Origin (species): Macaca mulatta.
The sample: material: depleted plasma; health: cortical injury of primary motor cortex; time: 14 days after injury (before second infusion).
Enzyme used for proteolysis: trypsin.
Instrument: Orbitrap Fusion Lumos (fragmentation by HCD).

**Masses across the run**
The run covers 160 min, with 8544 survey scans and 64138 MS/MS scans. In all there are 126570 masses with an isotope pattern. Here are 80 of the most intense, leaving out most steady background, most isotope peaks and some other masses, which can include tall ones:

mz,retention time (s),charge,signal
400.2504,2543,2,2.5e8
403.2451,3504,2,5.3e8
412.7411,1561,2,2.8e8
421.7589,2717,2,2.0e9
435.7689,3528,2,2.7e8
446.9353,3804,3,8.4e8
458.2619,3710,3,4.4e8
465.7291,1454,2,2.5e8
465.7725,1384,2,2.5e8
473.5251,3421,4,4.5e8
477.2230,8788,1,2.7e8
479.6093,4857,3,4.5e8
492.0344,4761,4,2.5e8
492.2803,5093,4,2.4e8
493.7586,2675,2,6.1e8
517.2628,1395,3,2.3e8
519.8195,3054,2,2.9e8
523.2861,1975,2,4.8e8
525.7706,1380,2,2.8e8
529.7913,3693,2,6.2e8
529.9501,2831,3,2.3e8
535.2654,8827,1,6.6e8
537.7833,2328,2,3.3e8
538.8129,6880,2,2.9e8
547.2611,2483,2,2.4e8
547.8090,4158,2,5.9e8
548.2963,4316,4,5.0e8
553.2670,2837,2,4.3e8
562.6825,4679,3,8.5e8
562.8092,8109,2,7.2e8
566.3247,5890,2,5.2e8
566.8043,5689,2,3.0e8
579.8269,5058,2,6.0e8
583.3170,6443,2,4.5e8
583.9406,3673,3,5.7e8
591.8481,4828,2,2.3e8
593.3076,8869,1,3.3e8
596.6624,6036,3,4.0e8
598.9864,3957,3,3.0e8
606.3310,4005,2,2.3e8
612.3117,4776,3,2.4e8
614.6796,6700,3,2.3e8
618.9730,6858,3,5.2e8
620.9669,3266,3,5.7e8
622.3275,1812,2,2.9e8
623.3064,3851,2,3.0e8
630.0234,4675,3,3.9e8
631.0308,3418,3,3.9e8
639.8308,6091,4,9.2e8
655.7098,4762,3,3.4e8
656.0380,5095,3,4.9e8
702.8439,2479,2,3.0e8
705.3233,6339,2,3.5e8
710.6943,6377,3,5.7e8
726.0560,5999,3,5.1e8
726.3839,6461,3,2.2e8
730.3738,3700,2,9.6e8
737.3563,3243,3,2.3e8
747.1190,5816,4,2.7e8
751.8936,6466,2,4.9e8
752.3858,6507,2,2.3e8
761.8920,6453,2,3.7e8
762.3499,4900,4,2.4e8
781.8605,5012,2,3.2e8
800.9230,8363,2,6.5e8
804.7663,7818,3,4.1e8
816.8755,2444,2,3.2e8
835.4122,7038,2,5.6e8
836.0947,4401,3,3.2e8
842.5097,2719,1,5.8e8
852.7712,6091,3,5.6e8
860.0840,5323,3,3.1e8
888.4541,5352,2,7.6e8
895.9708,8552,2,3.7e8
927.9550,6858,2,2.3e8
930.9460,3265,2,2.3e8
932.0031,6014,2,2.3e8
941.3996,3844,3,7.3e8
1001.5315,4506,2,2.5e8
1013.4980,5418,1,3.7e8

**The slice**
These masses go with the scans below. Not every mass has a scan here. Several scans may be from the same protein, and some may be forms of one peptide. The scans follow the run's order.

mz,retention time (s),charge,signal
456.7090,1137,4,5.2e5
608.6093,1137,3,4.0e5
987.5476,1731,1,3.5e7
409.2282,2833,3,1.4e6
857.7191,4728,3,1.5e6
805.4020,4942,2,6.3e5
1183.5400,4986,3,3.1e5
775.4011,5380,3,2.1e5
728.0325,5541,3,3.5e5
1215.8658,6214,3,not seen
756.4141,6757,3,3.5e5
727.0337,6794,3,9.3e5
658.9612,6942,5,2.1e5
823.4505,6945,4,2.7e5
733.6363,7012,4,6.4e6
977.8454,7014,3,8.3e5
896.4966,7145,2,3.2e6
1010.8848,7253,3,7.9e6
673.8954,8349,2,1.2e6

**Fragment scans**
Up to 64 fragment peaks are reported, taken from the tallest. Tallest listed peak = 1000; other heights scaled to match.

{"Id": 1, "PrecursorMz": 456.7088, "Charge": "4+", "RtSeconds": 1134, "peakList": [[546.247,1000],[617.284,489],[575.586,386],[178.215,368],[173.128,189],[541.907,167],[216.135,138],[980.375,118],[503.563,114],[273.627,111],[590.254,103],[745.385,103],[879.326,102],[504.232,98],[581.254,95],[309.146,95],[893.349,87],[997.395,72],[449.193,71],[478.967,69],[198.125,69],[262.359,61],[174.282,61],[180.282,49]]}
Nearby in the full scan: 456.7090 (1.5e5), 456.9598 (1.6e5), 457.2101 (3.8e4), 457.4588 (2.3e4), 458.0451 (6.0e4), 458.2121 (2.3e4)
Match: VTDC(+57.02)RDTGSSKAPNC(+57.02)R
Probability: 90%
Annotated peaks:
173.128: a2
198.125: internal-SK-H2O
216.135: internal-SK
273.627: y4++
309.146: y5++
449.193: y3
503.563: y13+++
541.907: y14+++
546.247: y4
575.586: y15+++
617.284: y5
745.385: y6

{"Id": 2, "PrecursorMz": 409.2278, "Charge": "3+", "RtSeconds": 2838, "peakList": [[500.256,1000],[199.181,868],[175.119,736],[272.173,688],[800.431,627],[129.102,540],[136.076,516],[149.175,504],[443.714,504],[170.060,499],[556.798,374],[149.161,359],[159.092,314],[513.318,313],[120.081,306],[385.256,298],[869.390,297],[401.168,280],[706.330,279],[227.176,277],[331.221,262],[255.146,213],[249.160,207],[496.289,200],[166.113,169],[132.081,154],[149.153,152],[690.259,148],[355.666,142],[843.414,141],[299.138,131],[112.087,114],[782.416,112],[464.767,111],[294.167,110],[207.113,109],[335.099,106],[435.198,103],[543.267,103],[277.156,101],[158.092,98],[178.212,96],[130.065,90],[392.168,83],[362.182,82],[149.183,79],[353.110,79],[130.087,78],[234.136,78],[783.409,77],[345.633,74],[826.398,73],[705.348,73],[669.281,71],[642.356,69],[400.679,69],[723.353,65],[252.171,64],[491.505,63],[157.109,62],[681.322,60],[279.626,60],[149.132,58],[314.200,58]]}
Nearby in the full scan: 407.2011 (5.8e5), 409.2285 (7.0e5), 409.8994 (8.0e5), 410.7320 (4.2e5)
Match: LLIYYNDRR
Probability: 99%
Annotated peaks:
112.087: Imm-R-NH3
136.076: Imm-Y
157.109: y1-H2O
158.092: y1-NH3
166.113: y2++
175.119: y1
199.181: a2
227.176: b2
249.160: internal-IY-CO
277.156: internal-IY
331.221: y2
362.182: y5++
435.198: y6-NH3++
443.714: y6++
500.256: y7++
543.267: y4-NH3
556.798: y8++
705.348: y5-H2O
706.330: y5-NH3
723.353: y5
869.390: y6-NH3
Likely co-fragmented peptide: WLKGTEQLPR (3+), giving y2 272.173, y3 385.256, y4 513.318, y5 642.356, y7 800.431

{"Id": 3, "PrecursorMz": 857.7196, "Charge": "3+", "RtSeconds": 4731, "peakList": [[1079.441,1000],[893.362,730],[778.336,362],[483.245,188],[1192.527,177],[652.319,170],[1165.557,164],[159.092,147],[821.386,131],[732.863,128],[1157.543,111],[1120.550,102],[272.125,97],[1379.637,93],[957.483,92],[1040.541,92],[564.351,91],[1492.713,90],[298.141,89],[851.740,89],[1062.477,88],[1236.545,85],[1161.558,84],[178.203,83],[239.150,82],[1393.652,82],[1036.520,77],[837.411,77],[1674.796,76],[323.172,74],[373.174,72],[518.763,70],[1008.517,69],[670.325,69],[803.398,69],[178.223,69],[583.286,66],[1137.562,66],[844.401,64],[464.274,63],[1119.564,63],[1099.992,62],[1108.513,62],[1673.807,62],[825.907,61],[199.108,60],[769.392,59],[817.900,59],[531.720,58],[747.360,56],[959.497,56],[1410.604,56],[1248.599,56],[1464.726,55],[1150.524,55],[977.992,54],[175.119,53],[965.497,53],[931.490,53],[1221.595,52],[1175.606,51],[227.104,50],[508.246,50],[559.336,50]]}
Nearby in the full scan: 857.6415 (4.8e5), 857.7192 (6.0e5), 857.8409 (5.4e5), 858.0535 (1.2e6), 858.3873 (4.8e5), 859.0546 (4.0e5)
Match: unassigned

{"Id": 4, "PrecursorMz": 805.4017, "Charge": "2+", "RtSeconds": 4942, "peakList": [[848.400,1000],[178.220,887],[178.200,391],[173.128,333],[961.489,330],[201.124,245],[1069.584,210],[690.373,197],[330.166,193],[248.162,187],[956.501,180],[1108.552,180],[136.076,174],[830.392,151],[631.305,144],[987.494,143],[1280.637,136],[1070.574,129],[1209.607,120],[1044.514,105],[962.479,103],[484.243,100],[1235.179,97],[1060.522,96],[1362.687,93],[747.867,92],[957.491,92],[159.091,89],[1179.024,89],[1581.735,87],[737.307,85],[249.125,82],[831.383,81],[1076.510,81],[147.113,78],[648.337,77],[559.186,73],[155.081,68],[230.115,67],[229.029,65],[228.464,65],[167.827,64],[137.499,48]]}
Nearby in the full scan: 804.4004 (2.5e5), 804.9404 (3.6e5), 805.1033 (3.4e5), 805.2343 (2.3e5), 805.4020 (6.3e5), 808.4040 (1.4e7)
Match: SLEATFIPTTEDTGK
Probability: 99%
Annotated peaks:
147.113: y1
173.128: a2
201.124: b2
249.125: internal-TF
330.166: b3
484.243: b5-H2O
631.305: b6-H2O
830.392: y8-H2O
848.400: y8
961.489: y9
1108.552: y10
1209.607: y11
1280.637: y12

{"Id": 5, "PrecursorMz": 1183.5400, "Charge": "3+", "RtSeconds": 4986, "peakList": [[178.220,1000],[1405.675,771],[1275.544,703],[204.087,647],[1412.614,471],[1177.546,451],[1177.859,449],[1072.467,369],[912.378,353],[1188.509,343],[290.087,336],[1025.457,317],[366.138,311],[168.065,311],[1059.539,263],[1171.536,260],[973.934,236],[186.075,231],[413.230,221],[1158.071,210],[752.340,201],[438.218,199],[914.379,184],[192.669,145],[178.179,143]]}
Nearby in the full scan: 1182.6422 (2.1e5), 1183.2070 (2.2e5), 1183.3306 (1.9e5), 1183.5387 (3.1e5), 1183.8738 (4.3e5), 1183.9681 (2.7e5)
Match: VRNEGTTSTLTMNPVSFGNEHSYLC(+57.02)TATC(+57.02)GSR isolated at M+1
Probability: 85%
Annotated peaks:
752.340: y7
912.378: y8
1025.457: y9
1059.539: b10
1171.536: b22-H2O++
1177.546: parent-NH3+++
1188.509: y10
1275.544: y11
1405.675: b13
1412.614: y12

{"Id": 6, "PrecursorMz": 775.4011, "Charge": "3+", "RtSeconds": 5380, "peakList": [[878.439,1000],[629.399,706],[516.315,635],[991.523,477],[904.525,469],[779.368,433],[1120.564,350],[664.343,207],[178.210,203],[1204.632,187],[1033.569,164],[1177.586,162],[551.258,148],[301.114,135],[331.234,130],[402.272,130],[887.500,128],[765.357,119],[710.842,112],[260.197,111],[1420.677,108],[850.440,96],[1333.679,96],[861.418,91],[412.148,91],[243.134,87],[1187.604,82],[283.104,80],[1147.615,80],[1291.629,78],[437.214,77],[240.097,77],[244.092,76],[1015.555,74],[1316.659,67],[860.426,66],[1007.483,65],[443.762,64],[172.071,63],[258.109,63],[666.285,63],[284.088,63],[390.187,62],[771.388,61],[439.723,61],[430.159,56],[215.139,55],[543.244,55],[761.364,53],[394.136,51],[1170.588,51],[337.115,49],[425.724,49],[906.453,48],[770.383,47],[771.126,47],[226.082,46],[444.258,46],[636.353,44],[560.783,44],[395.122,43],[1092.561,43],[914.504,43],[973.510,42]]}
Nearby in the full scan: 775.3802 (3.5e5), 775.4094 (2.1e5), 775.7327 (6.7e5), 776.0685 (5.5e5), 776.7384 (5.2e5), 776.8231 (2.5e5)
Match: LGEHNIDVLEGNEQFINAAKI
Probability: 99%
Annotated peaks:
172.071: internal-GN
215.139: internal-LE-CO
226.082: internal-NE-H2O
240.097: internal-EQ-H2O
243.134: internal-LE
244.092: internal-NE
258.109: internal-EQ
260.197: y2
283.104: internal-EGN-H2O
301.114: internal-EGN
331.234: y3
390.187: b7++
402.272: y4
430.159: internal-EGNE
437.214: b4
439.723: b8++
444.258: y8-NH3++
516.315: y5
551.258: b5
560.783: b10++
629.399: y6
664.343: b6
710.842: b13++
761.364: b7-H2O
779.368: b7
850.440: a8
860.426: b8-H2O
861.418: b8-NH3
878.439: b8
887.500: y8-NH3
904.525: y8
973.510: b9-H2O
991.523: b9
1015.555: y9-H2O
1033.569: y9
1120.564: b10
1147.615: y10
1177.586: b11
1187.604: y11-NH3
1204.632: y11
1291.629: b12
1316.659: y12-NH3
1333.679: y12
1420.677: b13

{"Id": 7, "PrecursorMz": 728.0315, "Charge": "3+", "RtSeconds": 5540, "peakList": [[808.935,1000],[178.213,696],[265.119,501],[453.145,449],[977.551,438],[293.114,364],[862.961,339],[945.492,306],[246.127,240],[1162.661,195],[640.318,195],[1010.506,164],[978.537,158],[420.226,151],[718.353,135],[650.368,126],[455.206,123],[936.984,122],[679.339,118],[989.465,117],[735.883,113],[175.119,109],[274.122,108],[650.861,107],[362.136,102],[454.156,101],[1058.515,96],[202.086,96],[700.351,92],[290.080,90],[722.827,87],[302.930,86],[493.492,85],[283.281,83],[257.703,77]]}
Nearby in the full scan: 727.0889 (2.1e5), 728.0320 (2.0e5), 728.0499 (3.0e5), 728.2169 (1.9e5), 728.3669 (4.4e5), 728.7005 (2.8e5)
Match: YEC(+57.02)LPGYHGKPFSIIC(+57.02)LK
Probability: 90%
Annotated peaks:
246.127: internal-C(+57.02)L-CO
265.119: a2
274.122: internal-C(+57.02)L
290.080: internal-EC(+57.02)
293.114: b2
420.226: y3
453.145: b3
455.206: internal-PGYH
640.318: internal-PGYHGK
650.368: y11++
808.935: y14++
936.984: y16-NH3++
945.492: y16++
977.551: y8
1162.661: y10

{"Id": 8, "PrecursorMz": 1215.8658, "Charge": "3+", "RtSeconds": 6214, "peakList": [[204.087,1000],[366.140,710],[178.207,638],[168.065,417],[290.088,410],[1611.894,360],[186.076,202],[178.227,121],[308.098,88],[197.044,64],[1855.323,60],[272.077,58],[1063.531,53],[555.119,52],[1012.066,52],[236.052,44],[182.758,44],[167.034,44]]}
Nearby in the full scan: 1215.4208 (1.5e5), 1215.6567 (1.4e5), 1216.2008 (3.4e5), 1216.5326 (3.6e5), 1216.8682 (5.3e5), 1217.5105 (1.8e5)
Match: unknown

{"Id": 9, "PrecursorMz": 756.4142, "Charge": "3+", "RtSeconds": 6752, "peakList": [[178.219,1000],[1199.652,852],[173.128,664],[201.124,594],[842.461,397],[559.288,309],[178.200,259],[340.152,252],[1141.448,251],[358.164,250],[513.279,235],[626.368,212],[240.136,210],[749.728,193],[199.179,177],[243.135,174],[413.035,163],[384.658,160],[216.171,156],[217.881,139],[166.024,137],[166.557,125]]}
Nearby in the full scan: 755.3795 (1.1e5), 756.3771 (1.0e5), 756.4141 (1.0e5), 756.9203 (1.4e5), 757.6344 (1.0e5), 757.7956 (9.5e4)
Match: EVELIVQEKPFTVEISPGPR
Probability: 90%
Annotated peaks:
201.124: a2
243.135: internal-EL
340.152: b3-H2O
358.164: b3
513.279: y5
626.368: y6
842.461: y15++
1199.652: y11

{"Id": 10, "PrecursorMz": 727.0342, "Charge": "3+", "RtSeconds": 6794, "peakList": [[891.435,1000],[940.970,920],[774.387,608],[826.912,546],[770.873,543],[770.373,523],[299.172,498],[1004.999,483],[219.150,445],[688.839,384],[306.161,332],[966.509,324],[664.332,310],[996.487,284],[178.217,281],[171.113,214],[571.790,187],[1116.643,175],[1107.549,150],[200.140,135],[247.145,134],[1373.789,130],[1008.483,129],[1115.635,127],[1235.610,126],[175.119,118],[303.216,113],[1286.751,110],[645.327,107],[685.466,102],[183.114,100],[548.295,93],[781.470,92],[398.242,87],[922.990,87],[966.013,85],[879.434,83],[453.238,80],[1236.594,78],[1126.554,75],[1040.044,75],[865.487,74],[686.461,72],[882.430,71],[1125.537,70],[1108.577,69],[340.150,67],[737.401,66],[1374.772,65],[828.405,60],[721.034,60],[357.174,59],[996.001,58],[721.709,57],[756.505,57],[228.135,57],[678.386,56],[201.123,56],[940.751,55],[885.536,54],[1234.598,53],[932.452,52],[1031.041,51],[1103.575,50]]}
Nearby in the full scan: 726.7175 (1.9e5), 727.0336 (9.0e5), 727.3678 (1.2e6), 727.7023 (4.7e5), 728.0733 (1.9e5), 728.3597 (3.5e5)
Match: GIQVELYSFPRDPEIEMR
Probability: 99%
Annotated peaks:
171.113: b2
175.119: y1
200.140: internal-QV-CO
228.135: internal-QV
299.172: b3
306.161: y2
398.242: b4
548.295: y4
571.790: y9++
645.327: y10++
688.839: y11++
721.034: parent-H2O+++
770.373: y12++
770.873: y12++ isotope
774.387: y6
826.912: y13++
882.430: y14-H2O++
891.435: y14++
932.452: y15-NH3++
940.970: y15++
996.001: y16-H2O++
996.487: y16-NH3++
1004.999: y16++
1125.537: y9-NH3

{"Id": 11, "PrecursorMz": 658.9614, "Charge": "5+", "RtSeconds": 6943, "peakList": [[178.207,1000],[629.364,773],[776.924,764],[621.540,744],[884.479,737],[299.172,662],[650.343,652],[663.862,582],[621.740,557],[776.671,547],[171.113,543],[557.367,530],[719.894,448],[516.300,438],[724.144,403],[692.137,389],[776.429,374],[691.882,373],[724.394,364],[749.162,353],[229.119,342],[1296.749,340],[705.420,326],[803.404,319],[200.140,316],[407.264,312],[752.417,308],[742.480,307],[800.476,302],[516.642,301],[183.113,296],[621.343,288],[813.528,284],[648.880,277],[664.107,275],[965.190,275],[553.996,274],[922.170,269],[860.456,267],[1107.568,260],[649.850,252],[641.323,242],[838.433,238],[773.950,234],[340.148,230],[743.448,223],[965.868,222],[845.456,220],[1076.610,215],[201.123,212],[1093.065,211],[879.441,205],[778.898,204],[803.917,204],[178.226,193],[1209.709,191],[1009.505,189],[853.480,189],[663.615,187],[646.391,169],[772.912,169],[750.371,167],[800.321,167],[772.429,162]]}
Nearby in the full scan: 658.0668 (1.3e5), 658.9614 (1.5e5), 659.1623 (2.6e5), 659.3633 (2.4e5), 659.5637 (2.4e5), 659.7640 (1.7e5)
Match: GIQVEIYSFPRDPEIHLSGPLEAGKPITVK
Probability: 90%
Annotated peaks:
171.113: b2
299.172: b3
407.264: y8++
516.300: y15+++
553.996: y16+++
557.367: y5
629.364: y18+++
648.880: y13++
705.420: y14++
742.480: y7
773.950: y15++
813.528: y8
884.479: y24+++
922.170: y25+++
965.190: y26+++
1209.709: y12
1296.749: y13

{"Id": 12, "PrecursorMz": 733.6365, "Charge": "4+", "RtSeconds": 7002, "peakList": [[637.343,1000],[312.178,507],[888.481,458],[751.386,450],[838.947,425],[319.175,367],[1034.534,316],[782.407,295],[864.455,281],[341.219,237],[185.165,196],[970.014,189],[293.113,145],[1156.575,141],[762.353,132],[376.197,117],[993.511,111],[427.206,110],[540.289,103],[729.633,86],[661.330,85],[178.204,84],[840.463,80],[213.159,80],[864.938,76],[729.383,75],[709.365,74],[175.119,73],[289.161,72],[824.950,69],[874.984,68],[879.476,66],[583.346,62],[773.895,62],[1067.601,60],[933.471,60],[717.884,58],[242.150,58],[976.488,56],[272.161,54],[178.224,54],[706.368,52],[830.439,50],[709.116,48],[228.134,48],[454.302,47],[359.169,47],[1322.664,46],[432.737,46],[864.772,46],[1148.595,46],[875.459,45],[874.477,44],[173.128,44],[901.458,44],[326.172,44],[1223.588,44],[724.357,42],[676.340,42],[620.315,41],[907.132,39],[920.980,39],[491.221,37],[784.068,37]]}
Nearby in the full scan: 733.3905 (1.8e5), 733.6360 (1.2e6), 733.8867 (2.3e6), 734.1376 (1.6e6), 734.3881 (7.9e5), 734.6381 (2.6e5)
Match: VLQIEKEGAVHTEELVYELNPLDHR
Probability: 75%
Annotated peaks:
175.119: y1
185.165: a2
213.159: b2
228.134: internal-LN
242.150: internal-LQ
293.113: internal-YE
312.178: y2
319.175: y5++
326.172: internal-PLD
341.219: b3
376.197: y6++
427.206: y3
432.737: y7++
454.302: b4
540.289: y4
583.346: b5
620.315: y5-NH3
637.343: y5
709.365: b13-NH3++
717.884: b13++
729.383: parent-NH3++++
729.633: parent-NH3++++ isotope
751.386: y6
773.895: b14-NH3++
782.407: b14++
830.439: b15-NH3++
838.947: b15++
888.481: b16++
907.132: y23+++
970.014: b17++
976.488: y8-NH3
993.511: y8
1034.534: b18++
1067.601: b10
1156.575: y9

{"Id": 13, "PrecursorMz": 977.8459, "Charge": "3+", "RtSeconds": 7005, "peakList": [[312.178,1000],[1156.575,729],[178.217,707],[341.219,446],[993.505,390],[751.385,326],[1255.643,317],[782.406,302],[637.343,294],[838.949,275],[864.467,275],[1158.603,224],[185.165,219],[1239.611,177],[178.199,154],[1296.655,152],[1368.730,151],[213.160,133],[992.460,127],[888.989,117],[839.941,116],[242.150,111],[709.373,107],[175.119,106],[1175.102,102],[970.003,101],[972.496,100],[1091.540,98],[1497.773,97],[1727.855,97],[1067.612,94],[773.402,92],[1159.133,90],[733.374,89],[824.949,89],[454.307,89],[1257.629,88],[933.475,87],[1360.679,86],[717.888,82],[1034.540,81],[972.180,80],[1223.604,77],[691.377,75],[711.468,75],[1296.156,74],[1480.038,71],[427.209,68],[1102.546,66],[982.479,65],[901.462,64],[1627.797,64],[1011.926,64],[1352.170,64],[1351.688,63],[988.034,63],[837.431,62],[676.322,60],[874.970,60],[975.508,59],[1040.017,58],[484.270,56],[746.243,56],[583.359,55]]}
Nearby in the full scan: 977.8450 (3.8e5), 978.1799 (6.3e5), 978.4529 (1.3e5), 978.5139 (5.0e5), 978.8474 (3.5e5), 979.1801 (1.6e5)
Match: VLQIEKEGAVHTEELVYELNPLDHR
Probability: 75%
Annotated peaks:
175.119: y1
185.165: a2
213.160: b2
242.150: internal-LQ
312.178: y2
341.219: b3
427.209: y3
454.307: b4
637.343: y5
709.373: b13-NH3++
717.888: b13++
733.374: y6-H2O
751.385: y6
773.402: b14-H2O++
782.406: b14++
838.949: b15++
864.467: y7
970.003: b17++
972.180: parent-NH3+++
975.508: y8-H2O
993.505: y8
1034.540: b18++
1067.612: b10
1102.546: y19-NH3++
1156.575: y9
1175.102: y20++
1239.611: y21++
1255.643: y10
1296.156: y22++
1296.655: y22++ isotope
1351.688: y11-NH3
1368.730: y11
1497.773: y12
1727.855: y14

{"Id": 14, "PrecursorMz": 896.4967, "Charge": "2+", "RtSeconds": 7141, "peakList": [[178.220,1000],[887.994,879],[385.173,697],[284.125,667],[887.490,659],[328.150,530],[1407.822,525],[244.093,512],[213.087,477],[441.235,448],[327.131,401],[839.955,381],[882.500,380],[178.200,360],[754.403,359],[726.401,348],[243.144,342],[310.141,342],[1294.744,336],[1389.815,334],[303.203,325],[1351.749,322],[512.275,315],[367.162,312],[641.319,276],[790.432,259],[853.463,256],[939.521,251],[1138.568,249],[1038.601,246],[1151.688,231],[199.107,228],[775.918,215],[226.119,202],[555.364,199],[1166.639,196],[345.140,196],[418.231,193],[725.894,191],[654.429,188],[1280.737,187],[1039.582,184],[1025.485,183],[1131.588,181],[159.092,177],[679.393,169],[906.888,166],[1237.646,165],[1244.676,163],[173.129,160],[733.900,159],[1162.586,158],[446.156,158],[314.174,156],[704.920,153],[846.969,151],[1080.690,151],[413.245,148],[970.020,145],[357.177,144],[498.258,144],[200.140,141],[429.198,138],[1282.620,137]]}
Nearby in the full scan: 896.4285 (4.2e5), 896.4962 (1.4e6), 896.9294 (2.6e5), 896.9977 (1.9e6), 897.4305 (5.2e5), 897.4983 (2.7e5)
Match: no peptide assigned

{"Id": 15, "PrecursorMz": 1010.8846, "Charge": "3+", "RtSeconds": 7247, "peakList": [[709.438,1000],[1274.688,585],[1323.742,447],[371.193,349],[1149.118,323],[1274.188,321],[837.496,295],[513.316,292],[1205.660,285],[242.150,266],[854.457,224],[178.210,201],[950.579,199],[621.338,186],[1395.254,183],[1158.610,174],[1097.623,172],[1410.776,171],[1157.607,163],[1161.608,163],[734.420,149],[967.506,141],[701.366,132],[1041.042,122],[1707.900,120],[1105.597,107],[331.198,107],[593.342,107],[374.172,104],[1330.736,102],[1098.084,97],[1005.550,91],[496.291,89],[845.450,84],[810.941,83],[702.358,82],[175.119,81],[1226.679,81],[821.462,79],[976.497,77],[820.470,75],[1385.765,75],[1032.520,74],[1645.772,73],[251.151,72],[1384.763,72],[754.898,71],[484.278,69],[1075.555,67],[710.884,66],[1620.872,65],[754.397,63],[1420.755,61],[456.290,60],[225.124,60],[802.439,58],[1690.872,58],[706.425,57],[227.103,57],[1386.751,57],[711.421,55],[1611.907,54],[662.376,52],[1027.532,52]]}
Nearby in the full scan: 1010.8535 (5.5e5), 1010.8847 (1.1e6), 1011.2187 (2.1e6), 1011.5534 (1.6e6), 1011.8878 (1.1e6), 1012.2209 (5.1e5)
Match: LQELHLSSNRLESLSPEFLQPVPQLR
Probability: 75%
Annotated peaks:
175.119: y1
225.124: b2-NH3
227.103: internal-PE
242.150: b2
251.151: internal-LH
371.193: b3
374.172: internal-PEF
484.278: b4
496.291: y4-NH3
513.316: y4
593.342: a5
621.338: b5
662.376: y11++
706.425: a6
709.438: y6
710.884: b12++
734.420: b6
754.397: b13++
754.898: b13++ isotope
810.941: b14++
820.470: y7-NH3
837.496: y7
845.450: b15-H2O++
854.457: b15++
950.579: y8
967.506: b17++
1032.520: b18-NH3++
1041.042: b18++
1105.597: y19++
1149.118: y20++
1161.608: b20++
1205.660: y21++
1274.188: y22++
1274.688: b11-NH3
1323.742: y11
1330.736: y23++
1386.751: y24-NH3++
1395.254: y24++
1410.776: y12
1420.755: b12
1620.872: b14
1690.872: b15-NH3
1707.900: b15

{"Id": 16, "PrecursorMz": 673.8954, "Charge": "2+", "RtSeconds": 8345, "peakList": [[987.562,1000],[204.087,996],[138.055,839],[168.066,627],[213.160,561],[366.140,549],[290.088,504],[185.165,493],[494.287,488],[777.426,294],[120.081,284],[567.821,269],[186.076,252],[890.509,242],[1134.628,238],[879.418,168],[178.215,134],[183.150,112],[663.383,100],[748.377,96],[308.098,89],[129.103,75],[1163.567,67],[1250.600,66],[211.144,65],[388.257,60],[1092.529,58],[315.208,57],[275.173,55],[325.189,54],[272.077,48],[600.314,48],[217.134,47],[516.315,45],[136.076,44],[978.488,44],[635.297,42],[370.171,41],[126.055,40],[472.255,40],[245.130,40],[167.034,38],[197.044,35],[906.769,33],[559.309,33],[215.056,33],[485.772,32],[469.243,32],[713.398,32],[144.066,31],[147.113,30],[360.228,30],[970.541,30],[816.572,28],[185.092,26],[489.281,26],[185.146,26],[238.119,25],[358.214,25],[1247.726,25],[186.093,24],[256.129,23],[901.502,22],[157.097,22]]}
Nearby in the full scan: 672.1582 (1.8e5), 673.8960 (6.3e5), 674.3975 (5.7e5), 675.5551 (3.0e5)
Match: VLFPLNFQLGAK
Probability: 99%
Annotated peaks:
120.081: Imm-F
129.103: y1-H2O
147.113: y1
183.150: internal-PL-CO
185.165: a2
211.144: internal-PL
213.160: b2
217.134: internal-FP-CO
245.130: internal-FP
275.173: y3
325.189: internal-PLN
358.214: internal-LFP
360.228: b3
388.257: y4
472.255: internal-FPLN
485.772: y9-NH3++
494.287: y9++
516.315: y5
559.309: y10-NH3++
567.821: y10++
600.314: internal-PLNFQ
663.383: y6
713.398: internal-PLNFQL
777.426: y7
890.509: y8
970.541: y9-NH3
987.562: y9
1134.628: y10
1247.726: y11

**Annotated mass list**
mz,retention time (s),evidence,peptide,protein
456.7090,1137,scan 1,VTDC(+57.02)RDTGSSKAPNC(+57.02)R,RAB1
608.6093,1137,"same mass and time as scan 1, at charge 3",VTDC(+57.02)RDTGSSKAPNC(+57.02)R,RAB1
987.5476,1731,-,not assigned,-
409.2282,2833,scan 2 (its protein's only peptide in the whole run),LLIYYNDRR,Anti-quaternary epitope monoclonal antibody light chain (F1D892) (rests on one peptide)
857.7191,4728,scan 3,not assigned,-
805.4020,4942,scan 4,SLEATFIPTTEDTGK,VCAM1
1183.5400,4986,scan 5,VRNEGTTSTLTMNPVSFGNEHSYLC(+57.02)TATC(+57.02)GSR isolated at M+1,VCAM1
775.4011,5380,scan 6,LGEHNIDVLEGNEQFINAAKI,"Trypsin (P00761) of Sus scrofa, a contaminant"
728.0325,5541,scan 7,YEC(+57.02)LPGYHGKPFSIIC(+57.02)LK,Complement C3b/C4b receptor 1 like (F7GSR8)
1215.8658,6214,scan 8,not assigned,-
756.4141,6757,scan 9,EVELIVQEKPFTVEISPGPR,VCAM1
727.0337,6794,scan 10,GIQVELYSFPRDPEIEMR,VCAM1
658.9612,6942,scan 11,GIQVEIYSFPRDPEIHLSGPLEAGKPITVK,VCAM1
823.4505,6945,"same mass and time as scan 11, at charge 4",GIQVEIYSFPRDPEIHLSGPLEAGKPITVK,VCAM1
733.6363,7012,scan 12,VLQIEKEGAVHTEELVYELNPLDHR (uncertain),-
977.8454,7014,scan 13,VLQIEKEGAVHTEELVYELNPLDHR (uncertain),-
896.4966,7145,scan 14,not assigned,-
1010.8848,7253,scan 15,LQELHLSSNRLESLSPEFLQPVPQLR (uncertain),-
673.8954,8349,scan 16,VLFPLNFQLGAK,Complement C3b/C4b receptor 1 like (F7GSR8)

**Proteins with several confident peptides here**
- Scans 4, 5, 9, 10 and 11: 5 peptides of Vascular cell adhesion protein 1 (VCAM1, F6W7X9). These scans cover residues 71-102, 107-136, 303-322, 395-412 and 465-479 of its 739 residues.
- Scans 7 and 16: 2 peptides of Complement C3b/C4b receptor 1 like (F7GSR8). These scans cover residues 63-80 and 362-373 of its 569 residues.